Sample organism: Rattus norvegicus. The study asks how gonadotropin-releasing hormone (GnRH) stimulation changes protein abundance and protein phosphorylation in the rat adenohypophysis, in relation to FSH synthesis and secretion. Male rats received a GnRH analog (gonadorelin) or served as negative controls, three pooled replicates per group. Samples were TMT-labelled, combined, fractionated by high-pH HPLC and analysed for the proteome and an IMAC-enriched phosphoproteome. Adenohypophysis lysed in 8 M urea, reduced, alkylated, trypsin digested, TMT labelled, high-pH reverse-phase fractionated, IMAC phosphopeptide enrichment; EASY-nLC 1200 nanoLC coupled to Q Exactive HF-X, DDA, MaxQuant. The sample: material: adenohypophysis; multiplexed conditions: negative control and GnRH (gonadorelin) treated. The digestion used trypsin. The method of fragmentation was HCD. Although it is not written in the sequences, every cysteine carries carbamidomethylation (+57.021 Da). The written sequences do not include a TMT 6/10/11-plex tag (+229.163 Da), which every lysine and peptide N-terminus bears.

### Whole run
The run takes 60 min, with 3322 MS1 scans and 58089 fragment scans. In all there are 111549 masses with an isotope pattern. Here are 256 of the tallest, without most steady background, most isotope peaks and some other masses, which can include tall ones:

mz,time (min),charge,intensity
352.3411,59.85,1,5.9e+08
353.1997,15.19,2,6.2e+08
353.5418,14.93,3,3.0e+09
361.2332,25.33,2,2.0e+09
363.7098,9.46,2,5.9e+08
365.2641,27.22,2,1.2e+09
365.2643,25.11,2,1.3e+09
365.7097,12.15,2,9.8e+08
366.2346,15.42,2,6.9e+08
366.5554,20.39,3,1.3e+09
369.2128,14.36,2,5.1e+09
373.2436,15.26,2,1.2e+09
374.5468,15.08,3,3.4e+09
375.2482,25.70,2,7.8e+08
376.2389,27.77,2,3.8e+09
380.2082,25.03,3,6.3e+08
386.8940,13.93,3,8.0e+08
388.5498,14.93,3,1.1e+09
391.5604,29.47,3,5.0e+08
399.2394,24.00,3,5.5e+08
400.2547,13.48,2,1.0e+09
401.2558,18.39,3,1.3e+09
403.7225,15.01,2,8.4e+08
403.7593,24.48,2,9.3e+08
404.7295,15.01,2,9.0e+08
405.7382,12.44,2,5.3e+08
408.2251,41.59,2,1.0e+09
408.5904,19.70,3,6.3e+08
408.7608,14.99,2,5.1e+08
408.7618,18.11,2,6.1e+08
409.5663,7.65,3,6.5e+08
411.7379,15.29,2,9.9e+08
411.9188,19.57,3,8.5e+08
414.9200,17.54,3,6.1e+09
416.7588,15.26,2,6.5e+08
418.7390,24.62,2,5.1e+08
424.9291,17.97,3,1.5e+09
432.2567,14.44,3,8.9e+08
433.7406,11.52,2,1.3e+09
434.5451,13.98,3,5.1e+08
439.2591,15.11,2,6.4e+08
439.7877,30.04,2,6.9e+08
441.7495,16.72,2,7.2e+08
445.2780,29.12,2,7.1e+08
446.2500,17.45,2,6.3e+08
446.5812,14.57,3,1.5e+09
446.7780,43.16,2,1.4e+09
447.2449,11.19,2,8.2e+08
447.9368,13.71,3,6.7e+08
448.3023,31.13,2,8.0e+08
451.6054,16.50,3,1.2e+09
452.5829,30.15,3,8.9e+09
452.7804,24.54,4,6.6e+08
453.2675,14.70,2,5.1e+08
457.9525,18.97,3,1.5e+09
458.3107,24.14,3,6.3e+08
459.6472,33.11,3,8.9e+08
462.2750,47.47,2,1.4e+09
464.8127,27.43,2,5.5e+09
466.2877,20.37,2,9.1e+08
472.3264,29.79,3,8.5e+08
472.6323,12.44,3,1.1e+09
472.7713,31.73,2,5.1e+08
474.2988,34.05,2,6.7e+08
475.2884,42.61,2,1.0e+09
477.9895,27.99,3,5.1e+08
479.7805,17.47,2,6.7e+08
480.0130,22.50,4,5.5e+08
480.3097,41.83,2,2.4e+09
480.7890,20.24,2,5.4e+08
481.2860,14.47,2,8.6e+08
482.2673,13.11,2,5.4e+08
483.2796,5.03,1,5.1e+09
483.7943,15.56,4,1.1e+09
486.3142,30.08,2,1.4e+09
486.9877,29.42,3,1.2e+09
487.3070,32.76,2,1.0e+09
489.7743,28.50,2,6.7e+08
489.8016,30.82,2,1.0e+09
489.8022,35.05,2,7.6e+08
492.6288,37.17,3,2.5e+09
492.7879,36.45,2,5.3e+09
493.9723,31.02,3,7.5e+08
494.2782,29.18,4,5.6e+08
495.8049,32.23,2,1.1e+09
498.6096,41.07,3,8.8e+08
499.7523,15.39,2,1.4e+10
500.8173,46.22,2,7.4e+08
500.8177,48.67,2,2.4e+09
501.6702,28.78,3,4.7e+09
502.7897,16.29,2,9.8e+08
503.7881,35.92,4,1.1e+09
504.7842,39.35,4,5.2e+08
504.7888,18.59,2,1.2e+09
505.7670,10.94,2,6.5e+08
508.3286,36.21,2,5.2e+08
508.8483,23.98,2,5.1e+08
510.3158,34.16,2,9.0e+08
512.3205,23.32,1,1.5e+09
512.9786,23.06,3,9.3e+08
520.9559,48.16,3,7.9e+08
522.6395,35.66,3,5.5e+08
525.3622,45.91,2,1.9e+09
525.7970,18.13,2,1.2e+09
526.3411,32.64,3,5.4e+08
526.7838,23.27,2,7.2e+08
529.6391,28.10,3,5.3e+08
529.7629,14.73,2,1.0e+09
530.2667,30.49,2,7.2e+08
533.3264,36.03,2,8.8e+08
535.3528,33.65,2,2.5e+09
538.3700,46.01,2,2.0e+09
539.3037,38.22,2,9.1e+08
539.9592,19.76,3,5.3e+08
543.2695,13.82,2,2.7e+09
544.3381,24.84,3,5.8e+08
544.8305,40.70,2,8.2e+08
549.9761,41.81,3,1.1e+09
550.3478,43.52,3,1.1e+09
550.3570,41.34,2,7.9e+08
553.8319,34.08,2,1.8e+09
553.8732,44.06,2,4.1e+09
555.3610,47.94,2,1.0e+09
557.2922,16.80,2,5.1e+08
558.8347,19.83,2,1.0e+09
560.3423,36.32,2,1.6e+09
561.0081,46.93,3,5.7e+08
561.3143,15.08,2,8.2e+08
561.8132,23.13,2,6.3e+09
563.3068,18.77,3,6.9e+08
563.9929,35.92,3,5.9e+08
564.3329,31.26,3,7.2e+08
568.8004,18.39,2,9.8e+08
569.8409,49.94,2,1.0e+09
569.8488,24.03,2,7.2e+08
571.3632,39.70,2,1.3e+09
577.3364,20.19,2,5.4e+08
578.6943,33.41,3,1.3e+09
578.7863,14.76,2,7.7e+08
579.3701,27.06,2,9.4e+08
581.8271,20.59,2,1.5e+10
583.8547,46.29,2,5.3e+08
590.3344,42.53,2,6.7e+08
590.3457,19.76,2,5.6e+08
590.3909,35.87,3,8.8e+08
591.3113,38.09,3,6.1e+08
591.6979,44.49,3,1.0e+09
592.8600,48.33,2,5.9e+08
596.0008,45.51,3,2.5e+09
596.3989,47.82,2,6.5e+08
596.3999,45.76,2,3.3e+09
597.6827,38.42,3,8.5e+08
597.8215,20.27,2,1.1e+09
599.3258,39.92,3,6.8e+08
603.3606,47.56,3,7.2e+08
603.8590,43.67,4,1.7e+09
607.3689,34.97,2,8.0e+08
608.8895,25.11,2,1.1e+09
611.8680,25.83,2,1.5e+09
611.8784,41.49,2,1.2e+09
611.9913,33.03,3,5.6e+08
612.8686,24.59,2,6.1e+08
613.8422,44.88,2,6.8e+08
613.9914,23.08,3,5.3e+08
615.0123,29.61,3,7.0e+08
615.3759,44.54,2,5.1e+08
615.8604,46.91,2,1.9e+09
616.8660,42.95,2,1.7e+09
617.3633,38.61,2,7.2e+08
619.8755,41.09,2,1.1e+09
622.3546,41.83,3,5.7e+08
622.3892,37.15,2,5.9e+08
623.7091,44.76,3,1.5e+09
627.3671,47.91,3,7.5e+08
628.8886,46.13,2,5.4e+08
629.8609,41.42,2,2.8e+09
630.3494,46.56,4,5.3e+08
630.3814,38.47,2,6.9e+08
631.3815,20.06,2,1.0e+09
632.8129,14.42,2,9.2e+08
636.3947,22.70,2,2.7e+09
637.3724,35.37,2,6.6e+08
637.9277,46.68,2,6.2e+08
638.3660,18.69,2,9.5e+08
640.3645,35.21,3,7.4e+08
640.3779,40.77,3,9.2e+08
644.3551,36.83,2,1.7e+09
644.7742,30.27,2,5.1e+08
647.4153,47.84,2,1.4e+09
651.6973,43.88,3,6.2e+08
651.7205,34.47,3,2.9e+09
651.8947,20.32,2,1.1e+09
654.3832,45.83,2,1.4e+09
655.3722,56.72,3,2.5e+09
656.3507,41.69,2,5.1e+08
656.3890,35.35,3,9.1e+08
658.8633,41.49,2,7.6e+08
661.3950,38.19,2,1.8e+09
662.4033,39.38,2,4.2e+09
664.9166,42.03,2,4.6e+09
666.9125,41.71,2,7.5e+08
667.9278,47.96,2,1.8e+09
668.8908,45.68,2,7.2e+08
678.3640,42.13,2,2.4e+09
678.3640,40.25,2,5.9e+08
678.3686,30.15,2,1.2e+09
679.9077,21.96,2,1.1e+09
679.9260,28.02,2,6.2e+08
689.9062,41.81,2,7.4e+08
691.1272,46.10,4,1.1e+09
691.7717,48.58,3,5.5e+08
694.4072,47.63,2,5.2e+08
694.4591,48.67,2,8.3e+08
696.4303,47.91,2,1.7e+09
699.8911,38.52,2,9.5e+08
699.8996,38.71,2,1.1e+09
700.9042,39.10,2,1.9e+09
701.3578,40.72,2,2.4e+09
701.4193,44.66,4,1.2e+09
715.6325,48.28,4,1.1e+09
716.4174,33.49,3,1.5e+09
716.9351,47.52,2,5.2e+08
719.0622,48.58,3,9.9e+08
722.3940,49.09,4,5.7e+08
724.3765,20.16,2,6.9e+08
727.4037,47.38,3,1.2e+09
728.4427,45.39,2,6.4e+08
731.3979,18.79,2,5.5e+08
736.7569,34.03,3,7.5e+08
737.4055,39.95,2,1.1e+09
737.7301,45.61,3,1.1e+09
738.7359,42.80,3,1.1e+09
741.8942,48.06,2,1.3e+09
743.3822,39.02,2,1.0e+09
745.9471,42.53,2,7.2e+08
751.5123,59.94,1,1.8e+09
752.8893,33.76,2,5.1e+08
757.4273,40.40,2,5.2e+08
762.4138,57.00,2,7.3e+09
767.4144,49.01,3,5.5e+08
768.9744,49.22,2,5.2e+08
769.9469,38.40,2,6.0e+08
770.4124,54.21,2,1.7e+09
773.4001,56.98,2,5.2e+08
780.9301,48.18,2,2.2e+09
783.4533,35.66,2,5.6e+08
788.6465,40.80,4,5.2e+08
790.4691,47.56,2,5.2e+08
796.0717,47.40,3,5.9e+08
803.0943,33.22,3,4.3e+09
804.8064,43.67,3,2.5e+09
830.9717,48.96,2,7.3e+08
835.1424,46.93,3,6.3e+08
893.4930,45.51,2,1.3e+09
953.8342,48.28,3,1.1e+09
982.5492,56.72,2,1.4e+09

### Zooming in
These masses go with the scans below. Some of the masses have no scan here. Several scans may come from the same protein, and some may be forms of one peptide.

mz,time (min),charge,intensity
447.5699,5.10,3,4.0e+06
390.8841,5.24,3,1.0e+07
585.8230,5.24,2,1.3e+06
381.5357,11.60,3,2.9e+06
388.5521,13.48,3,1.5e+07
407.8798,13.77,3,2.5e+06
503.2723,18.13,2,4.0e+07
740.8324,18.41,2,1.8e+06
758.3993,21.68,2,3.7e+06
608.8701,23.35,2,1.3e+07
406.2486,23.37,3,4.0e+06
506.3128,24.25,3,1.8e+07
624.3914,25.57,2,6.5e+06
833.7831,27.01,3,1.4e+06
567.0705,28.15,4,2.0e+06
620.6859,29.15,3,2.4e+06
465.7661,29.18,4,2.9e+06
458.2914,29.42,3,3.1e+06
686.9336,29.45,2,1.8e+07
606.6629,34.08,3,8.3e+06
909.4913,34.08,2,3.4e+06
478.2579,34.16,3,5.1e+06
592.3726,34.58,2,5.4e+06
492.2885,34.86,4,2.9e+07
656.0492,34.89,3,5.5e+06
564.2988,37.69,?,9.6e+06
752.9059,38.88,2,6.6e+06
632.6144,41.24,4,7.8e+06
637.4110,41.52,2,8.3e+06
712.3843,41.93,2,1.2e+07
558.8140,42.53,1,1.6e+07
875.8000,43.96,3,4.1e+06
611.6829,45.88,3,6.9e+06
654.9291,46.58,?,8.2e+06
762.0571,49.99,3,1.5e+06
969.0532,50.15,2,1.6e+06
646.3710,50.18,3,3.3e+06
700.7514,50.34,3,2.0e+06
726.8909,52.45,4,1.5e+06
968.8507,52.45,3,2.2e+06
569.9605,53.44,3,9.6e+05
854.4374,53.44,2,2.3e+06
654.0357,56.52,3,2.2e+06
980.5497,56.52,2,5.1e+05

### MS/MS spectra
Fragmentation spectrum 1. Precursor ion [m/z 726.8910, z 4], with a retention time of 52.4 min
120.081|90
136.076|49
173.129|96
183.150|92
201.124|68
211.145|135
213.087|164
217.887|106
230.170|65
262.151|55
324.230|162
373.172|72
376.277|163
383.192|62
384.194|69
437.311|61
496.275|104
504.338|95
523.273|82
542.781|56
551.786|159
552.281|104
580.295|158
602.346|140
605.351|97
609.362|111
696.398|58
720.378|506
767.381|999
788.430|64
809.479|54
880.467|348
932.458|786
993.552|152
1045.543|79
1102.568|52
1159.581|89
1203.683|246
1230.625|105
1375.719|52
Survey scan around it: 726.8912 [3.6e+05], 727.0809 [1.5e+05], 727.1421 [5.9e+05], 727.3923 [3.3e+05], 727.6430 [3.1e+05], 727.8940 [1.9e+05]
Peak identities: 120.081 is immonium F, 173.129 is int SL-CO, 183.150 is int PL-CO, 201.124 is int SL, 211.145 is int PL, 213.087 is int DP, 230.170 is whole tag, 262.151 is y2, 324.230 is int PLL, 373.172 is int SLGD, 383.192 is int PDLG, 384.194 is y7²⁺, 437.311 is int PLLL, 602.346 is y11²⁺, 605.351 is b3, 720.378 is b4, 767.381 is y7, 788.430 is y15²⁺, 880.467 is y8, 932.458 is b6, 993.552 is y9, 1045.543 is b7, 1102.568 is b8, 1159.581 is b9, 1203.683 is y11, 1230.625 is b10
Proposed sequence: LFDDPDLGGAVSLGDPLLLPAAHESR
Confidence: 99%
Next best: -

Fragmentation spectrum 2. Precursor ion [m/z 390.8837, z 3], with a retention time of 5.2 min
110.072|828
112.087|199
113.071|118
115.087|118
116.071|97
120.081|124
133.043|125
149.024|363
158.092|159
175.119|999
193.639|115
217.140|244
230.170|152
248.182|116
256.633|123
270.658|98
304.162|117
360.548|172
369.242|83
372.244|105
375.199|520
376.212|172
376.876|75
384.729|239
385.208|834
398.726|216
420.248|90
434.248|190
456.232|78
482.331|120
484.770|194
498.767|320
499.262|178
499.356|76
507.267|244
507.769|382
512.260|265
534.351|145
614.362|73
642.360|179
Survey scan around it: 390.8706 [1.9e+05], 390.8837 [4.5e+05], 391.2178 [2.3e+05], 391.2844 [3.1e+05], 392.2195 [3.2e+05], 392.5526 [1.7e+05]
Peak identities: 110.072 is immonium H, 112.087 is immonium R-NH3, 133.043 is immonium C(cam), 158.092 is y1-NH3, 175.119 is y1, 193.639 is b1²⁺, 230.170 is whole tag, 256.633 is y4²⁺, 304.162 is y2, 375.199 is y3, 385.208 is prec-NH3³⁺, 398.726 is b4²⁺, 434.248 is b5²⁺, 482.331 is b2-NH3, 498.767 is b6²⁺, 499.356 is b2, 512.260 is y4, 642.360 is b3-NH3
Proposed sequence: RLCHAER
Confidence: 99%
Next best: -

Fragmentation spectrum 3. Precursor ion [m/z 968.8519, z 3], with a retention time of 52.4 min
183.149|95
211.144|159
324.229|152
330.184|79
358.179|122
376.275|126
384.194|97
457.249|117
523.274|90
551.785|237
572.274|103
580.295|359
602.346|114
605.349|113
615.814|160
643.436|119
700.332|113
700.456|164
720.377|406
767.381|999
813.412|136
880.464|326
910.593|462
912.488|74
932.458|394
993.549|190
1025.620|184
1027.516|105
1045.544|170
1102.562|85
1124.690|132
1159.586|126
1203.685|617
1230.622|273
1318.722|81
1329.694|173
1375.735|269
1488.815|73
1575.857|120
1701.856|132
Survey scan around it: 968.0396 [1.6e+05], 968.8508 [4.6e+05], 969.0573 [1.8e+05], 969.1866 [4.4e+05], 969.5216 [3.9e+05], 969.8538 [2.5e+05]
The same neutral mass as scan 1, in a different charge state and at about the same time. The peaks in common include that scan's b9, b10, y7, y7²⁺, y8, y9, y11 and y11²⁺.
Peak identities: 183.149 is int PL-CO, 211.144 is int PL, 324.229 is int PLL, 384.194 is y7²⁺, 602.346 is y11²⁺, 605.349 is b3, 720.377 is b4, 767.381 is y7, 880.464 is y8, 932.458 is b6, 993.549 is y9, 1045.544 is b7, 1102.562 is b8, 1159.586 is b9, 1203.685 is y11, 1230.622 is b10, 1318.722 is y12, 1329.694 is b11, 1375.735 is y13, 1488.815 is y14, 1575.857 is y15, 1701.856 is b15
Proposed sequence: LFDDPDLGGAVSLGDPLLLPAAHESR
Confidence: 99%
Next best: -

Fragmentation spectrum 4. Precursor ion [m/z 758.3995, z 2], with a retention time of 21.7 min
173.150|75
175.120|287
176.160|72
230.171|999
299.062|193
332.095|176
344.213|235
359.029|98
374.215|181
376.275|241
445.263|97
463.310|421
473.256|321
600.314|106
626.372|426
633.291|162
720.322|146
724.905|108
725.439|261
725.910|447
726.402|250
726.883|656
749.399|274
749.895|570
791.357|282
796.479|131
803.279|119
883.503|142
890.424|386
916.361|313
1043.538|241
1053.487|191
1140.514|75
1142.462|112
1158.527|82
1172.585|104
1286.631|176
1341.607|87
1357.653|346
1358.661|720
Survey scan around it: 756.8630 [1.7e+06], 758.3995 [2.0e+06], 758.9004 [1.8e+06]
Peak identities: 230.171 is whole tag, 344.213 is b1, 376.275 is y1, 445.263 is a2, 463.310 is y2, 473.256 is b2, 626.372 is y3, 633.291 is b3, 720.322 is b4, 725.439 is y4, 749.399 is prec-H2O²⁺, 791.357 is b5, 796.479 is y5, 883.503 is y6, 890.424 is b6, 1043.538 is y7, 1053.487 is b7, 1140.514 is b8, 1172.585 is y8
Proposed sequence: NECSAVYSK
Confidence: 99%
Next best: -

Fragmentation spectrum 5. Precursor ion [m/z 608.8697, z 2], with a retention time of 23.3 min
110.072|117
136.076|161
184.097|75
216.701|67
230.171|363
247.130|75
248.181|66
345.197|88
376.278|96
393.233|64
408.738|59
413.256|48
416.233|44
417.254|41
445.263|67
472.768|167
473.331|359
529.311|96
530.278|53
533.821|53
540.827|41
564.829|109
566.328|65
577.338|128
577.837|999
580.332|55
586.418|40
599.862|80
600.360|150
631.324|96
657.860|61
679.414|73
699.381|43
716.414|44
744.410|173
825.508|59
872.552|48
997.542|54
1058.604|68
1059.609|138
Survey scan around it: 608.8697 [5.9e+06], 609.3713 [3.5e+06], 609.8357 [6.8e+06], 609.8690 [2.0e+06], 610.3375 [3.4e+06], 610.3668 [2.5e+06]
Peak identities: 230.171 is whole tag, 345.197 is b1, 376.278 is y1, 416.233 is b2, 473.331 is y2, 530.278 is b3, 586.418 is y3, 599.862 is prec-H2O²⁺, 600.360 is prec-NH3²⁺, 631.324 is b4, 716.414 is a5, 744.410 is b5, 872.552 is y6
Proposed sequence: DANTLPK
Confidence: 99%
Next best: -

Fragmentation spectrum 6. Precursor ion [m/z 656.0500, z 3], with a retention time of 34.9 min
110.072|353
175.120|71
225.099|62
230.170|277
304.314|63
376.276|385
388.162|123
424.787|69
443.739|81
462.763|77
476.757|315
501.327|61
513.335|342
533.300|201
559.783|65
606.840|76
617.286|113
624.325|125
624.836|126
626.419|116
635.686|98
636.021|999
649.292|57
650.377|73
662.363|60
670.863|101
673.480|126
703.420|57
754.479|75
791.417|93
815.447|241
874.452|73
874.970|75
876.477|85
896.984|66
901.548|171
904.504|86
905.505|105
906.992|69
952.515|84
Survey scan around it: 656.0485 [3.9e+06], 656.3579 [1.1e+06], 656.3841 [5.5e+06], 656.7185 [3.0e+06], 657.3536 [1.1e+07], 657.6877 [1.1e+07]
Peak identities: 110.072 is immonium H, 230.170 is whole tag, 376.276 is y1, 476.757 is b6²⁺, 513.335 is y2, 533.300 is b7²⁺, 606.840 is b8²⁺, 626.419 is y3, 650.377 is prec-NH3³⁺, 670.863 is b9²⁺, 754.479 is y4, 815.447 is b5, 901.548 is y5, 952.515 is b6
Proposed sequence: IEQSQHLFQIHK
Confidence: 99%
Next best: -

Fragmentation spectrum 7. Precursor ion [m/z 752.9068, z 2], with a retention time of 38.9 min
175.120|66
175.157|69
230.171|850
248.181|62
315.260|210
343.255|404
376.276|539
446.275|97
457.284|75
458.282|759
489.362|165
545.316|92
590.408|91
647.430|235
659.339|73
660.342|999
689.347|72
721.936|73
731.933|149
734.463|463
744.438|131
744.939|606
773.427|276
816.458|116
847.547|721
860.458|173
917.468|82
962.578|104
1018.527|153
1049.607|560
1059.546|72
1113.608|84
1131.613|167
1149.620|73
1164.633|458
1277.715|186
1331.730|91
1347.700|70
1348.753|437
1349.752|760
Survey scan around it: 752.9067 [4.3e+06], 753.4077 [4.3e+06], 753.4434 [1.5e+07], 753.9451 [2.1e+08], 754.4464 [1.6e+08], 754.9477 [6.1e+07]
Peak identities: 175.120 is y1, 230.171 is whole tag, 446.275 is y4, 689.347 is y6, 816.458 is b5, 917.468 is y8, 1059.546 is b7
Proposed sequence: NIMLDQDITGR
Confidence: 85%
Next best: -

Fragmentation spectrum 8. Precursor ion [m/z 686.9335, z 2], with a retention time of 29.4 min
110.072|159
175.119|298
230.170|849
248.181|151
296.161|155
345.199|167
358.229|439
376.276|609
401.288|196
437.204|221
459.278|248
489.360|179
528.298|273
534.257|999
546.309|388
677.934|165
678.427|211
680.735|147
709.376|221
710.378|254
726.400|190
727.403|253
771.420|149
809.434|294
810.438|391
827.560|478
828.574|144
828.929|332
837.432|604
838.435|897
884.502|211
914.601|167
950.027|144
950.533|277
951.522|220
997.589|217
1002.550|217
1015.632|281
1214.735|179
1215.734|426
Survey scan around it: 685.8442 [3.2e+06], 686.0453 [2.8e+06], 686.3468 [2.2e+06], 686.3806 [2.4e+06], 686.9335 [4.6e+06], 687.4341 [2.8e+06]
Peak identities: 230.170 is whole tag, 358.229 is b1, 376.276 is y1, 459.278 is b2, 489.360 is y2, 528.298 is b3-H2O, 546.309 is b3, 677.934 is prec-H2O²⁺, 771.420 is b5, 827.560 is y5, 884.502 is b6, 997.589 is b7, 1015.632 is y7
Proposed sequence: QTSPQLIK
Confidence: 99%
Next best: -

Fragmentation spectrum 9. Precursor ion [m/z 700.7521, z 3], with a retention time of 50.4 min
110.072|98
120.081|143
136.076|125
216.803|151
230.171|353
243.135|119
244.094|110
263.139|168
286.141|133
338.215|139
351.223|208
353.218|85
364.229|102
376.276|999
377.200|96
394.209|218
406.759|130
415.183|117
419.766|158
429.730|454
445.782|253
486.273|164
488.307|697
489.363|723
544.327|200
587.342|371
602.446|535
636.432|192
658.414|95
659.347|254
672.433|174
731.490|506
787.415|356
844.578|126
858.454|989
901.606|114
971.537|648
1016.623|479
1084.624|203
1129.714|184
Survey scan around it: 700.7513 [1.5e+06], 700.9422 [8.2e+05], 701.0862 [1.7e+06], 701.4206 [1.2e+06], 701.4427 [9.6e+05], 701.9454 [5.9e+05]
Peak identities: 230.171 is whole tag, 243.135 is int LE, 244.094 is int DQ, 286.141 is int LN[Deamidated]G, 376.276 is y1, 415.183 is int N[Deamidated]GLE, 489.363 is y2, 544.327 is b3, 602.446 is y3, 659.347 is b4, 731.490 is y4, 787.415 is b5, 844.578 is y5, 858.454 is b6, 901.606 is y6, 971.537 is b7, 1016.623 is y7, 1084.624 is b8, 1129.714 is y8
Proposed sequence: QSVDQALLN[Deamidated]GLELLK
Confidence: 98%
Next best: -

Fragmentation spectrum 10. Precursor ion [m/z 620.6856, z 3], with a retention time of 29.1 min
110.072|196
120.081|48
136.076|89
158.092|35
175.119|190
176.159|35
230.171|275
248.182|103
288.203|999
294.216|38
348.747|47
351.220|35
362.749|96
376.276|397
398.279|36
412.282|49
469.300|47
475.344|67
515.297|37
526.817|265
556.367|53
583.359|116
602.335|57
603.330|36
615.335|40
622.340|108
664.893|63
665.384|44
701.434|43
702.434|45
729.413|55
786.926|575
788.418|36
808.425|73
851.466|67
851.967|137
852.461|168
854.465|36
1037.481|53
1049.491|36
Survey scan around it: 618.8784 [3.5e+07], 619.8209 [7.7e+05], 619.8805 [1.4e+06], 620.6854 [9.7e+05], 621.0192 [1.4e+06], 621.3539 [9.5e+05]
Peak identities: 110.072 is immonium H, 136.076 is immonium Y, 158.092 is y1-NH3, 175.119 is y1, 230.171 is whole tag, 288.203 is y2, 294.216 is b1²⁺, 362.749 is b2²⁺, 412.282 is b3²⁺, 469.300 is b4²⁺, 526.817 is b5²⁺, 583.359 is b6²⁺, 664.893 is b7²⁺, 729.413 is b8²⁺, 786.926 is b9²⁺, 808.425 is y6, 1037.481 is y8
Proposed sequence: KHVNDLYEDLR
Confidence: 99%
Next best: -

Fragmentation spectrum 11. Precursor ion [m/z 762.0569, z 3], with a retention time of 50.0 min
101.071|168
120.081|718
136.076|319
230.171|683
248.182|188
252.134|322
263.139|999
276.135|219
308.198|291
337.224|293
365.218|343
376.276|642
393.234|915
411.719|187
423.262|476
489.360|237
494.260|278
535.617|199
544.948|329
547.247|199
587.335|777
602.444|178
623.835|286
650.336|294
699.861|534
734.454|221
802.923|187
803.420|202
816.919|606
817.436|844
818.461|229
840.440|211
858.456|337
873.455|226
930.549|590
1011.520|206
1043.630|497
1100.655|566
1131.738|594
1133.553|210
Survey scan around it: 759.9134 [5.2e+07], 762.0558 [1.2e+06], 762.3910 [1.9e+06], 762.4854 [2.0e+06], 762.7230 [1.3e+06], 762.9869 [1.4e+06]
Peak identities: none
Proposed sequence: unknown

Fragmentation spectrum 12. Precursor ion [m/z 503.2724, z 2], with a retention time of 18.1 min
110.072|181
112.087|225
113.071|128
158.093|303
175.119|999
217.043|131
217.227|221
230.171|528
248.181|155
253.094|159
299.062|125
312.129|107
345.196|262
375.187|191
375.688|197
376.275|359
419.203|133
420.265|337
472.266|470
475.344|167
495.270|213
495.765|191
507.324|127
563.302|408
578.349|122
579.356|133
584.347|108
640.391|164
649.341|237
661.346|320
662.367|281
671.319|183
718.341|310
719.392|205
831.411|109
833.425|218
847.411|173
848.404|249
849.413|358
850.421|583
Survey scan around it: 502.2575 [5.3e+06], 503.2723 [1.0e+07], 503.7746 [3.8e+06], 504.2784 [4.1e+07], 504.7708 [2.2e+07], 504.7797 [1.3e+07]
Peak identities: 112.087 is immonium R-NH3, 158.093 is y1-NH3, 175.119 is y1, 230.171 is whole tag, 345.196 is b1, 661.346 is y6, 718.341 is b5
Proposed sequence: DVGCGLR
Confidence: 95%
Next best: -

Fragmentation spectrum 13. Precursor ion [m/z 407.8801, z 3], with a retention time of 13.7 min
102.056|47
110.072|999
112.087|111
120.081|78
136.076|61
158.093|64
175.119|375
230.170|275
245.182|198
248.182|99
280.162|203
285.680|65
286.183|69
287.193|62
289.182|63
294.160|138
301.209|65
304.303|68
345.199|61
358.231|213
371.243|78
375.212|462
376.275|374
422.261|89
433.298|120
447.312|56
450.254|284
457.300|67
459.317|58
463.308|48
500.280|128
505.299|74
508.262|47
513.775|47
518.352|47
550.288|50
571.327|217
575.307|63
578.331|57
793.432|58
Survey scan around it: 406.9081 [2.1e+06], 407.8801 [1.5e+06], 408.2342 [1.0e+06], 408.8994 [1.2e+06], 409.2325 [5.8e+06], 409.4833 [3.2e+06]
Peak identities: 102.056 is immonium E, 110.072 is immonium H, 112.087 is immonium R-NH3, 136.076 is immonium Y, 158.093 is y1-NH3, 175.119 is y1, 230.170 is whole tag, 287.193 is b1, 294.160 is b3²⁺, 371.243 is y3-CH4SO, 422.261 is a2, 450.254 is b2, 500.280 is y4-CH4SO
Proposed sequence: GYHAELM[Oxidation]R
Confidence: 95%
Next best: -

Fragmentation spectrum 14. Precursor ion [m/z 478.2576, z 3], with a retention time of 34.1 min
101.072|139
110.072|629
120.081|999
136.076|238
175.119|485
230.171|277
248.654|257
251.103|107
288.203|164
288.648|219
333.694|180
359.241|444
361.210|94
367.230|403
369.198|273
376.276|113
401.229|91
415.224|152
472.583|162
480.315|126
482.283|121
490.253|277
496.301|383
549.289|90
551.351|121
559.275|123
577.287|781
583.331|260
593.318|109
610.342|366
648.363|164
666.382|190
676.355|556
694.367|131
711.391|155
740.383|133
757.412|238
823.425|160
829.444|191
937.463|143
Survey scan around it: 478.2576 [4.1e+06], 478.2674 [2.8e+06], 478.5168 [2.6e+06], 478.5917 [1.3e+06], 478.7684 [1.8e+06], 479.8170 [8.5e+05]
Peak identities: 110.072 is immonium H, 120.081 is immonium F, 175.119 is y1, 230.171 is whole tag, 248.654 is y4²⁺, 288.203 is y2, 359.241 is y3, 361.210 is b1, 472.583 is prec-NH3³⁺, 490.253 is b2, 496.301 is y4, 549.289 is a3, 559.275 is b3-H2O, 577.287 is b3, 593.318 is y5-NH3, 610.342 is y5, 648.363 is a4, 676.355 is b4, 740.383 is y6-NH3, 757.412 is y6, 823.425 is b5, 937.463 is b6
Proposed sequence: MESVFNHAIR
Confidence: 99%
Next best: -

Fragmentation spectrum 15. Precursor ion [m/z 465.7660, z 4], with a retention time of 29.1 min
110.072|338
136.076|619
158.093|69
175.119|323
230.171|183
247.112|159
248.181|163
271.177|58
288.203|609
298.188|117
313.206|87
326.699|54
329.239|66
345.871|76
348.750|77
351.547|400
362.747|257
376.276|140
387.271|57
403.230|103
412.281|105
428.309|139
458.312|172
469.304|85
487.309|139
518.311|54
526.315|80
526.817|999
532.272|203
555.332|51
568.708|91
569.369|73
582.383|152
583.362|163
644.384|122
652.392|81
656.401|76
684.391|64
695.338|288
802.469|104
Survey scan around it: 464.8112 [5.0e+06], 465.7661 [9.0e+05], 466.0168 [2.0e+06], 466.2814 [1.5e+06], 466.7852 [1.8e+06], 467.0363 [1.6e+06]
The same neutral mass as scan 10, at another charge and at about the same time. Recurring here: scan 10's b2²⁺, b3²⁺, b4²⁺, b5²⁺, b6²⁺, y1 and y2.
Peak identities: 110.072 is immonium H, 136.076 is immonium Y, 158.093 is y1-NH3, 175.119 is y1, 230.171 is whole tag, 271.177 is y2-NH3, 288.203 is y2, 313.206 is b4³⁺, 351.547 is b5³⁺, 362.747 is b2²⁺, 403.230 is y3, 412.281 is b3²⁺, 469.304 is b4²⁺, 526.817 is b5²⁺, 532.272 is y4, 583.362 is b6²⁺, 695.338 is y5
Proposed sequence: KHVNDLYEDLR
Confidence: 99%
Next best: -

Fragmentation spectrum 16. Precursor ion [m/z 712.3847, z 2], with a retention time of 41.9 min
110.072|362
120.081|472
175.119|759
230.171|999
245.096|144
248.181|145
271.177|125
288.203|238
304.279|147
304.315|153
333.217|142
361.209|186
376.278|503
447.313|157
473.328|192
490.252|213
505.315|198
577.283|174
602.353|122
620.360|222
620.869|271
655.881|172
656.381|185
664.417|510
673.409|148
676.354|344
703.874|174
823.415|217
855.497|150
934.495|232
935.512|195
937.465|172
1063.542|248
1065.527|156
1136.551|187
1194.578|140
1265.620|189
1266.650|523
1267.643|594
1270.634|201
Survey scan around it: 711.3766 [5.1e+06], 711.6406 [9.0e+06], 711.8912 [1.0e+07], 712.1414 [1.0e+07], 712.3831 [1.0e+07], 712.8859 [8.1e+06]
Peak identities: 120.081 is immonium F, 175.119 is y1, 230.171 is whole tag, 271.177 is y2-NH3, 288.203 is y2, 333.217 is a1, 361.209 is b1, 490.252 is b2, 577.283 is b3, 676.354 is b4, 703.874 is prec-NH3²⁺, 823.415 is b5, 934.495 is y8, 937.465 is b6, 1063.542 is y9, 1065.527 is b7, 1136.551 is b8
Proposed sequence: MESVFNQAIR
Confidence: 99%
Next best: -

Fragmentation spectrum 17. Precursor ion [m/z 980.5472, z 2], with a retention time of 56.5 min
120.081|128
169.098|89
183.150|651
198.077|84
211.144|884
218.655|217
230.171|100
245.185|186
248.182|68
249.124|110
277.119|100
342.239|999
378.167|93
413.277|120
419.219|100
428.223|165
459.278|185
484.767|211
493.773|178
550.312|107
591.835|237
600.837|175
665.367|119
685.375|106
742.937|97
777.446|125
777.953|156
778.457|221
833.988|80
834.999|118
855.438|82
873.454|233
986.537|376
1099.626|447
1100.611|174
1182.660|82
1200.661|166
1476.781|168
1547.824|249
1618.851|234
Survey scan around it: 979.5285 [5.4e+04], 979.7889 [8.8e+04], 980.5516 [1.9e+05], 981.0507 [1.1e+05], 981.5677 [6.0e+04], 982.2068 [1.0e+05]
Peak identities: 120.081 is immonium F, 169.098 is int AP, 183.150 is int PL-CO, 211.144 is int PL, 230.171 is whole tag, 245.185 is y2, 249.124 is int TF, 277.119 is int FE, 342.239 is y3, 378.167 is int TFE, 413.277 is y4, 459.278 is b3, 685.375 is b5, 855.438 is b7-H2O, 873.454 is b7, 986.537 is b8, 1099.626 is b9, 1182.660 is b10-H2O, 1200.661 is b10, 1476.781 is b12, 1547.824 is b13, 1618.851 is b14
Proposed sequence: GTAPESTLITFEAAPLL
Confidence: 99%
Next best: -

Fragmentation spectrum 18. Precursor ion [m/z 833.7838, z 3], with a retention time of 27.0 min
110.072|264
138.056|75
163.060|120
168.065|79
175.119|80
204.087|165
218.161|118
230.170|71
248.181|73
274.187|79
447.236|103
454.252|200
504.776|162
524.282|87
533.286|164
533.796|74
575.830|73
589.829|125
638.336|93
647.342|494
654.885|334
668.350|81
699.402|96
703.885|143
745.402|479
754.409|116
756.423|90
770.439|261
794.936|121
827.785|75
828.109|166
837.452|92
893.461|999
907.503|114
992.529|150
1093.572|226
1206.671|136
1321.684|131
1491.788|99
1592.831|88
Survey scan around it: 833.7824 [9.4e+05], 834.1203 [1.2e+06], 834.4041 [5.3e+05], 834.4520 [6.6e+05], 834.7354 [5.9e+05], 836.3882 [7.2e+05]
Peak identities: 110.072 is immonium H, 175.119 is y1, 230.170 is whole tag, 274.187 is y2, 447.236 is y7²⁺, 454.252 is b6²⁺, 504.776 is b7²⁺, 524.282 is b8-H2O²⁺, 533.286 is b8²⁺, 589.829 is b9²⁺, 638.336 is b10-H2O²⁺, 647.342 is b10²⁺, 668.350 is y5, 699.402 is b4, 703.885 is b11²⁺, 745.402 is b12-H2O²⁺, 754.409 is b12²⁺, 770.439 is b5, 794.936 is b13-H2O²⁺, 827.785 is prec-H2O³⁺, 828.109 is prec-NH3³⁺, 893.461 is y7, 907.503 is b6, 992.529 is y8, 1093.572 is y9, 1206.671 is y10, 1321.684 is y11, 1491.788 is y13, 1592.831 is y14
Proposed sequence: QVQNAHTGLDLTVPQHQEVR
Confidence: 98%
Next best: -

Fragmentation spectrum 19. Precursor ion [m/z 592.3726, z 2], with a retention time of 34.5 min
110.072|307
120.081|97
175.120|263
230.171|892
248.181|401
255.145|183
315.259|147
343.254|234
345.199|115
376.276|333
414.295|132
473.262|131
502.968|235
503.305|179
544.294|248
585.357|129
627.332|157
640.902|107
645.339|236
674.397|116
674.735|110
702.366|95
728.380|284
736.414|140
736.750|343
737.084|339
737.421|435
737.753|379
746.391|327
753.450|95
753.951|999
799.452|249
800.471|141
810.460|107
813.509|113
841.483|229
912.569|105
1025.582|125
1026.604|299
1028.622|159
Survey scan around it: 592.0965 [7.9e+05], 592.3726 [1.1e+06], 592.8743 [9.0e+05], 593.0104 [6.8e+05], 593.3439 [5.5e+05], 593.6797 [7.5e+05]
Peak identities: 175.120 is y1, 230.171 is whole tag, 255.145 is y2-NH3, 315.259 is a1, 343.254 is b1, 414.295 is b2, 813.509 is b6, 841.483 is y8, 912.569 is b7
Proposed sequence: IALASQVPR
Confidence: 90%
Next best: -

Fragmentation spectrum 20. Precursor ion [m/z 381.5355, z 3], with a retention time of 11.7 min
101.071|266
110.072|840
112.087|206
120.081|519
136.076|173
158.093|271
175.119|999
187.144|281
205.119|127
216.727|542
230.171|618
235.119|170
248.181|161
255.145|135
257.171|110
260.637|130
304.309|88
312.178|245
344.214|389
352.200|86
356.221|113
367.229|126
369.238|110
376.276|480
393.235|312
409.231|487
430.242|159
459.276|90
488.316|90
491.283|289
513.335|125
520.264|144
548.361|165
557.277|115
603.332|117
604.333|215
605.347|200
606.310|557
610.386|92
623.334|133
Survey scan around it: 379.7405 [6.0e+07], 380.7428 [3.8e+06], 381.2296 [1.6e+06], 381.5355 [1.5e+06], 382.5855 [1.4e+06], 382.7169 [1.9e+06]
Peak identities: 101.071 is immonium Q, 110.072 is immonium H, 112.087 is immonium R-NH3, 120.081 is immonium F, 158.093 is y1-NH3, 175.119 is y1, 205.119 is y3²⁺, 230.171 is whole tag, 235.119 is int PH, 260.637 is y4-NH3²⁺, 312.178 is y2, 344.214 is b1, 409.231 is y3, 491.283 is b2, 520.264 is y4-NH3, 606.310 is b3
Proposed sequence: NFDQPHR
Confidence: 99%
Next best: -

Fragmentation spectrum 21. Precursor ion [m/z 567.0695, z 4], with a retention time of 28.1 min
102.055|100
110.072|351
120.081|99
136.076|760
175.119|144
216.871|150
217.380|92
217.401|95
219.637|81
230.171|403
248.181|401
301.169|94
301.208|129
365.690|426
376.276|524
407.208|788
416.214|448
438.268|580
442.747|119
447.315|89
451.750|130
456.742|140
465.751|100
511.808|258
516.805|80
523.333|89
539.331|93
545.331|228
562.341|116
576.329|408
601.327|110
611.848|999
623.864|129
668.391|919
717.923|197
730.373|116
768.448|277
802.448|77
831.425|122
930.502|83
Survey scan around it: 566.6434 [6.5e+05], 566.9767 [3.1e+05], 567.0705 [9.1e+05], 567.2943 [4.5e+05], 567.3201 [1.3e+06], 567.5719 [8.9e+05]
Peak identities: 102.055 is immonium E, 110.072 is immonium H, 136.076 is immonium Y, 219.637 is b2²⁺, 230.171 is whole tag, 301.169 is b3²⁺, 301.208 is b1, 365.690 is b4²⁺, 376.276 is y1, 407.208 is b5-H2O²⁺, 416.214 is b5²⁺, 438.268 is b2, 456.742 is b6-H2O²⁺, 465.751 is b6²⁺, 511.808 is y4²⁺, 576.329 is y5²⁺, 601.327 is b3, 611.848 is y6²⁺, 668.391 is y7²⁺, 717.923 is y8²⁺, 730.373 is b4, 768.448 is y9²⁺, 831.425 is b5
Proposed sequence: AHYETVLAECEKK
Confidence: 99%
Next best: -

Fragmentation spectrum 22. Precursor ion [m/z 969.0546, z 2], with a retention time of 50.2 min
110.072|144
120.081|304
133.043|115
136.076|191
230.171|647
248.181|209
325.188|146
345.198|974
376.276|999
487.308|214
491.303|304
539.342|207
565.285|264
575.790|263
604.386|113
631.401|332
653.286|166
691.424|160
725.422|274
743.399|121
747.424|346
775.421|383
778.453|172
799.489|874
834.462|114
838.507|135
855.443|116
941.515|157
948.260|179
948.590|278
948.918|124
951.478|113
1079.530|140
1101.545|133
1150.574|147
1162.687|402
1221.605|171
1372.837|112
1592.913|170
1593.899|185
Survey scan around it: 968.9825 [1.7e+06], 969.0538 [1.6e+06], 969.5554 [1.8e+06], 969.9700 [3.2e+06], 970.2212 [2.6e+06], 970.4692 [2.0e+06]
Peak identities: 136.076 is immonium Y, 230.171 is whole tag, 325.188 is int PQV, 345.198 is b1, 376.276 is y1, 539.342 is y2, 565.285 is b3, 725.422 is y3, 747.424 is a5, 775.421 is b5, 838.507 is y4, 855.443 is b6-NH3, 1162.687 is y7, 1372.837 is y9, 1592.913 is y11
Proposed sequence: N[Deamidated]GYPIPQVIWYK
Confidence: 99%
Next best: -

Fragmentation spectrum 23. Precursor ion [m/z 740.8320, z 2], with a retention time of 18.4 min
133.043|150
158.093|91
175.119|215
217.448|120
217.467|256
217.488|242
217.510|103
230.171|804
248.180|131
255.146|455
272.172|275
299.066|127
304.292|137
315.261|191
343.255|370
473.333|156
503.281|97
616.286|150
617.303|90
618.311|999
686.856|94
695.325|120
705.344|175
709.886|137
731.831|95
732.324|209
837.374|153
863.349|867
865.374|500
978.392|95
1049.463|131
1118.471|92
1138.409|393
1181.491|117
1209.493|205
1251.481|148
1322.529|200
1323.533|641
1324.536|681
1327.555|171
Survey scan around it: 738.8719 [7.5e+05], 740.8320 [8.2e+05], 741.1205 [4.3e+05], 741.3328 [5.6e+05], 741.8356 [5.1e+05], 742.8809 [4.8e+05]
Peak identities: 133.043 is immonium C(cam), 158.093 is y1-NH3, 175.119 is y1, 230.171 is whole tag, 255.146 is y2-NH3, 272.172 is y2, 315.261 is a1, 343.255 is b1, 503.281 is b2, 616.286 is y5, 618.311 is b3, 705.344 is b4, 731.831 is prec-H2O²⁺, 732.324 is prec-NH3²⁺, 837.374 is a5, 863.349 is y7, 865.374 is b5, 1049.463 is b7, 1138.409 is y9, 1181.491 is a8, 1209.493 is b8
Proposed sequence: LCDSCPSCPR
Confidence: 99%
Next best: -

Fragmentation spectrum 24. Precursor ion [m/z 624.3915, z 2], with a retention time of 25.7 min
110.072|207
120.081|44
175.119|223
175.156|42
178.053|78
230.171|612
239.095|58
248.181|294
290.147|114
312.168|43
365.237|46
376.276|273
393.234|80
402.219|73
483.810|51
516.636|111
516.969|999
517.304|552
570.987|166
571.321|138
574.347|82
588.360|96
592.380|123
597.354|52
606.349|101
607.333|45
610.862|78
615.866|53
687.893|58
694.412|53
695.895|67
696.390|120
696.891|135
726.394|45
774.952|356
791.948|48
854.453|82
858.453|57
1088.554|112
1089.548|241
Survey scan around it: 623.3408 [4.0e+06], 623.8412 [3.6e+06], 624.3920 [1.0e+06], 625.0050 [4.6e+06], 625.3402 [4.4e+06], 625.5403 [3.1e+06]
Peak identities: 230.171 is whole tag, 365.237 is y5-NH3²⁺, 376.276 is y1, 615.866 is prec-NH3²⁺
Proposed sequence: ASNVASIK
Confidence: 60%
Next best: -

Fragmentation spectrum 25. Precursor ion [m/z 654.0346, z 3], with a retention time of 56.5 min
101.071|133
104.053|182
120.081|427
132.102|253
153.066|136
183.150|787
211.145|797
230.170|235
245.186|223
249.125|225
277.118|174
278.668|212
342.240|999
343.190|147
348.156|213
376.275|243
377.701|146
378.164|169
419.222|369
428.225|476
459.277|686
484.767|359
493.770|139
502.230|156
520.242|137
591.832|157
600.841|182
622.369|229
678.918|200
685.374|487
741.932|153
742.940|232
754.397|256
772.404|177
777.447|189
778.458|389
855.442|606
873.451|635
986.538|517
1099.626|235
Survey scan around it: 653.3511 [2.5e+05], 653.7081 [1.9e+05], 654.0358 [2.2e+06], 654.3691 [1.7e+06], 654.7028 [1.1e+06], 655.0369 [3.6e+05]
Same neutral mass as scan 17, at another charge and at about the same time. Recurring here: that scan's b3, b5, b7, b8, b9, y2 and y3.
Peak identities: 120.081 is immonium F, 132.102 is y1, 183.150 is int PL-CO, 211.145 is int PL, 230.170 is whole tag, 245.186 is y2, 249.125 is int TF, 277.118 is int FE, 342.240 is y3, 348.156 is int FEA, 378.164 is int TFE, 459.277 is b3, 685.374 is b5, 754.397 is b6-H2O, 772.404 is b6, 855.442 is b7-H2O, 873.451 is b7, 986.538 is b8, 1099.626 is b9
Proposed sequence: GTAPESTLITFEAAPLL
Confidence: 99%
Next best: -

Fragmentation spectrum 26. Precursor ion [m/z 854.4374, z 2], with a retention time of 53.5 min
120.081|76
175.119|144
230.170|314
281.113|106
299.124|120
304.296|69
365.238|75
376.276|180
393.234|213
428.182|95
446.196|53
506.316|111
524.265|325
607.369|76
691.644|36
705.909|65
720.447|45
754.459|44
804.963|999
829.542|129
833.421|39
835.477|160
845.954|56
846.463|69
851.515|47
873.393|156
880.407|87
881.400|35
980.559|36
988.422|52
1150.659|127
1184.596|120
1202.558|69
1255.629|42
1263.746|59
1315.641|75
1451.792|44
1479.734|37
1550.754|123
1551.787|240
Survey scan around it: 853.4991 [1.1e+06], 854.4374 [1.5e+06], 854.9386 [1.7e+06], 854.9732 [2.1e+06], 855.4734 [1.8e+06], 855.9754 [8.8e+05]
Peak identities: 120.081 is immonium F, 175.119 is y1, 230.170 is whole tag, 365.238 is a1, 393.234 is b1, 506.316 is b2, 524.265 is y4, 607.369 is b3, 720.447 is b4, 835.477 is b5, 873.393 is y7, 988.422 is y8, 1184.596 is b8, 1202.558 is y10, 1255.629 is b9, 1315.641 is y11
Proposed sequence: YLTLDSFDAMFR
Confidence: 99%
Next best: -

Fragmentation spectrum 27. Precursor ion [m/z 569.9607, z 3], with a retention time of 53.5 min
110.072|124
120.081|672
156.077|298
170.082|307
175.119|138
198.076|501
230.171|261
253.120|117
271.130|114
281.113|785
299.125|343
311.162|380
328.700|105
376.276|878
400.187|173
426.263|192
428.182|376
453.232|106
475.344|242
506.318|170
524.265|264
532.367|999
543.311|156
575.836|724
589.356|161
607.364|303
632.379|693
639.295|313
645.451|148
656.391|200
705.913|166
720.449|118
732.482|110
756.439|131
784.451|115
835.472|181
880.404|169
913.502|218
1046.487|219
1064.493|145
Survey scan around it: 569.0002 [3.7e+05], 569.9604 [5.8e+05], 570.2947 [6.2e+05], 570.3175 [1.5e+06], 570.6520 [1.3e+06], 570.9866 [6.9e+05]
The same neutral mass as scan 26, at another charge and at about the same time. Shared peaks include that scan's b2, b3, b4, b5, y1 and y4.
Peak identities: 120.081 is immonium F, 175.119 is y1, 230.171 is whole tag, 453.232 is y3, 506.318 is b2, 524.265 is y4, 589.356 is b3-H2O, 607.364 is b3, 639.295 is y5, 720.449 is b4, 835.472 is b5
Proposed sequence: YLTLDSFDAMFR
Confidence: 99%
Next best: -

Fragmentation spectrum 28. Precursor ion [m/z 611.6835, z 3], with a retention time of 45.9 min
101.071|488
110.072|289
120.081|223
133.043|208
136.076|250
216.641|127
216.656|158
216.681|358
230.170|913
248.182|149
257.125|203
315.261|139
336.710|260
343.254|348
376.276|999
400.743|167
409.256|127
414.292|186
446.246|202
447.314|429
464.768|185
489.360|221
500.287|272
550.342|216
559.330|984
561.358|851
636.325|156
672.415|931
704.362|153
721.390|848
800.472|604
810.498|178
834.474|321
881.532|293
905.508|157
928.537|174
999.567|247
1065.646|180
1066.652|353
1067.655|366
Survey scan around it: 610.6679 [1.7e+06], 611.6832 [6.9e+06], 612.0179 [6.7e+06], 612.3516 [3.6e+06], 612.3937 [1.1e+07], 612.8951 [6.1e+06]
Peak identities: 101.071 is immonium Q, 133.043 is immonium C(cam), 230.170 is whole tag, 257.125 is int QQ, 376.276 is y1, 446.246 is b2, 447.314 is y2, 559.330 is b3, 561.358 is y3, 672.415 is b4, 704.362 is y4-NH3, 721.390 is y4, 800.472 is b5, 834.474 is y5, 905.508 is y6, 928.537 is b6, 999.567 is b7
Proposed sequence: SELLQQALCNAK
Confidence: 99%
Next best: -

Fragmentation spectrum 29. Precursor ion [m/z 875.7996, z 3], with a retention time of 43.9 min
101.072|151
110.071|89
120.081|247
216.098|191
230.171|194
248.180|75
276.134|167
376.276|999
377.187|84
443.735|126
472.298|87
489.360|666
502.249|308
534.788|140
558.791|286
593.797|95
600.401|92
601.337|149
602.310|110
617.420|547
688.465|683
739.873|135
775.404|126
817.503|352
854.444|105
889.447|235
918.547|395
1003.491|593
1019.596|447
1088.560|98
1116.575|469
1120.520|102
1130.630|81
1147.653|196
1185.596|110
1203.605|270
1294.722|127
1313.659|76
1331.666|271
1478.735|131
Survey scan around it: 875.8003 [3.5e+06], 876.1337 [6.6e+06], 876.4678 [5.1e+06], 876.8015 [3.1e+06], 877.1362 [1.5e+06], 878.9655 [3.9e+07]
Peak identities: 101.072 is immonium Q, 120.081 is immonium F, 216.098 is int SQ, 230.171 is whole tag, 276.134 is int QF, 376.276 is y1, 472.298 is b2, 489.360 is y2, 601.337 is b3, 617.420 is y3, 775.404 is b5, 817.503 is y5, 889.447 is b6, 918.547 is y6, 1003.491 is b7, 1019.596 is y7, 1116.575 is b8, 1130.630 is y8-NH3, 1147.653 is y8, 1185.596 is b9-H2O, 1203.605 is b9, 1294.722 is y9, 1313.659 is b10-H2O, 1331.666 is b10, 1478.735 is b11
Proposed sequence: LEESSNNLSQFQTTEAQLK
Confidence: 99%
Next best: -

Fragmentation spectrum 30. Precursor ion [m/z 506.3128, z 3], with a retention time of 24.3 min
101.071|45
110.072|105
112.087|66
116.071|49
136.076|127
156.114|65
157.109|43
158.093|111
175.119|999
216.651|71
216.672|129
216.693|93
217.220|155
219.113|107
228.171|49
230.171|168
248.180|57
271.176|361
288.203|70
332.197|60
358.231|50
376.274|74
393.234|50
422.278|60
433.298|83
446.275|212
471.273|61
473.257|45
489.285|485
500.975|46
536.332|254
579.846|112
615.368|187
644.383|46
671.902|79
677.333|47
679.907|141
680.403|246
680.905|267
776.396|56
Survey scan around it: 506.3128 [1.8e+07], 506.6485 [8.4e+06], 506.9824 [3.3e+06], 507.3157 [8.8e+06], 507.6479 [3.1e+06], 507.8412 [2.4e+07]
Peak identities: 101.071 is immonium Q, 112.087 is immonium R-NH3, 157.109 is y1-H2O, 158.093 is y1-NH3, 175.119 is y1, 230.171 is whole tag, 271.176 is y2-NH3, 288.203 is y2, 422.278 is b3²⁺, 446.275 is y4, 536.332 is b5²⁺, 579.846 is b6²⁺, 615.368 is b7²⁺, 671.902 is b8²⁺
Proposed sequence: KQQLDSALR
Confidence: 95%
Next best: -

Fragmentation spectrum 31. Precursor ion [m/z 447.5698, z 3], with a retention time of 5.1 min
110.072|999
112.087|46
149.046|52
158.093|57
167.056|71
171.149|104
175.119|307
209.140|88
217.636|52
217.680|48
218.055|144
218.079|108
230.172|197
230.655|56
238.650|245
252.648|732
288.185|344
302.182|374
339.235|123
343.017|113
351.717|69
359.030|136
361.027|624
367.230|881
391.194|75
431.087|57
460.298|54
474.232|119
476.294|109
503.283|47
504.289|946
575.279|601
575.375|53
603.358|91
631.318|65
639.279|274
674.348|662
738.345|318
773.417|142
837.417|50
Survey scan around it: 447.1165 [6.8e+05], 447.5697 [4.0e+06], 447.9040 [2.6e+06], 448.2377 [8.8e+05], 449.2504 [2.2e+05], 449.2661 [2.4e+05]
Peak identities: 110.072 is immonium H, 112.087 is immonium R-NH3, 158.093 is y1-NH3, 175.119 is y1, 230.172 is whole tag, 252.648 is b2²⁺, 302.182 is b3²⁺, 339.235 is a1, 351.717 is b4²⁺, 367.230 is b1, 391.194 is y3, 474.232 is y4-CH4SO, 476.294 is a2, 504.289 is b2, 575.279 is y5-CH4SO, 603.358 is b3, 639.279 is y5, 674.348 is y6-CH4SO, 738.345 is y6, 773.417 is y7-CH4SO, 837.417 is y7
Proposed sequence: HHVVTM[Oxidation]SER
Confidence: 99%
Next best: -

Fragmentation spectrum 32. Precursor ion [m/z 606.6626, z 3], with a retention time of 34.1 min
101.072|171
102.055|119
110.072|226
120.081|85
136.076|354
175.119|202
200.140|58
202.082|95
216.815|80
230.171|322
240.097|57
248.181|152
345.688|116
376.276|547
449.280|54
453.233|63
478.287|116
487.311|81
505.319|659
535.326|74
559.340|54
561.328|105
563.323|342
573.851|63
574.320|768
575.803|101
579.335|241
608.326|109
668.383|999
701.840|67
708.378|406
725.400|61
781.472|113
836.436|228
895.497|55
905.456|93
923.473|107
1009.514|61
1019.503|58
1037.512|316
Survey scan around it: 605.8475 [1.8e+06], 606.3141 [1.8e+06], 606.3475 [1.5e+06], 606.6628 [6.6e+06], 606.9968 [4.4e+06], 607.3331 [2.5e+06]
Peak identities: 101.072 is immonium Q, 102.055 is immonium E, 120.081 is immonium F, 136.076 is immonium Y, 202.082 is int SN, 230.171 is whole tag, 376.276 is y1, 478.287 is b2, 487.311 is y2-H2O, 505.319 is y2, 561.328 is b3-H2O, 579.335 is b3, 668.383 is y3, 708.378 is b4, 781.472 is y4, 836.436 is b5, 905.456 is b6-H2O, 923.473 is b6, 1009.514 is a7, 1019.503 is b7-H2O, 1037.512 is b7
Proposed sequence: TFTEQSNIYEK
Confidence: 99%
Next best: -

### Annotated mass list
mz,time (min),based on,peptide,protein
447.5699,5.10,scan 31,HHVVTM[Oxidation]SER,Dst
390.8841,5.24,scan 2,RLCHAER,Cyfip1
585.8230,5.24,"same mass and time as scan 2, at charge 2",RLCHAER,Cyfip1
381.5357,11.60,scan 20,NFDQPHR,Dicer1
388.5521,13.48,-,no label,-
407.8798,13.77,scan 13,GYHAELM[Oxidation]R,Dst
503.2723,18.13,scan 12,DVGCGLR,Herc4
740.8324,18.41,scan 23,LCDSCPSCPR,Dicer1
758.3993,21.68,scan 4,NECSAVYSK,Dst
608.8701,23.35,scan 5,DANTLPK,Arfip1
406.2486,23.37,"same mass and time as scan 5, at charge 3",DANTLPK,Arfip1
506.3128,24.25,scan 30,KQQLDSALR,Dst
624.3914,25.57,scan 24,ASNVASIK (uncertain),"Dst, if the peptide is right"
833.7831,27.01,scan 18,QVQNAHTGLDLTVPQHQEVR,HCLS1-binding protein 3 (A6HAL7)
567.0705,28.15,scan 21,AHYETVLAECEKK,Dst
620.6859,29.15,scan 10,KHVNDLYEDLR,Dst
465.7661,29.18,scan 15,KHVNDLYEDLR,Dst
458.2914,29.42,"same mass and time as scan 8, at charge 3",QTSPQLIK,Herc4
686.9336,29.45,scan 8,QTSPQLIK,Herc4
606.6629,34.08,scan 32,TFTEQSNIYEK,Dst
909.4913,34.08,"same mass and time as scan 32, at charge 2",TFTEQSNIYEK,Dst
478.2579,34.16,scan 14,MESVFNHAIR,Cyfip1
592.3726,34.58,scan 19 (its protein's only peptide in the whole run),IALASQVPR,Sh3gl3 (rests on one peptide)
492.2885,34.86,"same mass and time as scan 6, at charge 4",IEQSQHLFQIHK,Arfip1
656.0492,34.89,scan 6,IEQSQHLFQIHK,Arfip1
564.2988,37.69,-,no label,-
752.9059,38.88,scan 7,NIMLDQDITGR,Dst
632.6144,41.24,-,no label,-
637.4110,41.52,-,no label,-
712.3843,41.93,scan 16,MESVFNQAIR,a variant or close relative of Cyfip1
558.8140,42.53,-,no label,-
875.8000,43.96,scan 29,LEESSNNLSQFQTTEAQLK,Dst
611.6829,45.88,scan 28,SELLQQALCNAK,Dst
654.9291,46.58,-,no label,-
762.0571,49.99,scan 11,no label,-
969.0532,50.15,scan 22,N[Deamidated]GYPIPQVIWYK,Mcam
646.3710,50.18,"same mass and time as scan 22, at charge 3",N[Deamidated]GYPIPQVIWYK,Mcam
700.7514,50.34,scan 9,QSVDQALLN[Deamidated]GLELLK,Dst
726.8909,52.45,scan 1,LFDDPDLGGAVSLGDPLLLPAAHESR,HCLS1-binding protein 3 (A6HAL7)
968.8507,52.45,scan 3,LFDDPDLGGAVSLGDPLLLPAAHESR,HCLS1-binding protein 3 (A6HAL7)
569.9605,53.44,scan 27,YLTLDSFDAMFR,Cyfip1
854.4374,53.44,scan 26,YLTLDSFDAMFR,Cyfip1
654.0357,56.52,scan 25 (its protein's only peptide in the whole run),GTAPESTLITFEAAPLL,Tmem115 (rests on one peptide)
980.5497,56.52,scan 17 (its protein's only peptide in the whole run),GTAPESTLITFEAAPLL,Tmem115 (rests on one peptide)

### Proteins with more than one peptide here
- Scans 1, 3 and 18: 2 peptides of HCLS1-binding protein 3 (RGD1311331_predicted, A6HAL7). These scans cover residues 12-31 and 264-289 of its 395 residues.
- Scans 2, 14, 16, 26 and 27: 4 peptides of Cytoplasmic FMR1-interacting protein (Cyfip1, A0ABK0LKV3) or of its close relatives.
- Scans 4, 7, 9, 10, 13, 15, 21, 28, 29, 30, 31 and 32: 11 peptides of Dystonin (Dst, A0A8I5ZQD4). These scans cover residues 232-242, 467-475, 656-664, 917-924, 3990-4002, 4293-4303, 4713-4731, 4988-4998, 5695-5706, 5758-5772 and 6571-6579 of its 7701 residues. Scan 24 may belong here too.
- Scans 5 and 6: 2 peptides of Arfaptin-1 (Arfip1, Q9JHU5). These scans cover residues 276-294 of its 366 residues.
- Scans 8 and 12: 2 peptides of Probable E3 ubiquitin-protein ligase HERC4 (Herc4, Q5PQN1). These scans cover residues 38-44 and 178-185 of its 1057 residues.
- Scans 20 and 23: 2 peptides of Endoribonuclease Dicer (Dicer1, A6JER2). These scans cover residues 192-201 and 938-944 of its 1918 residues.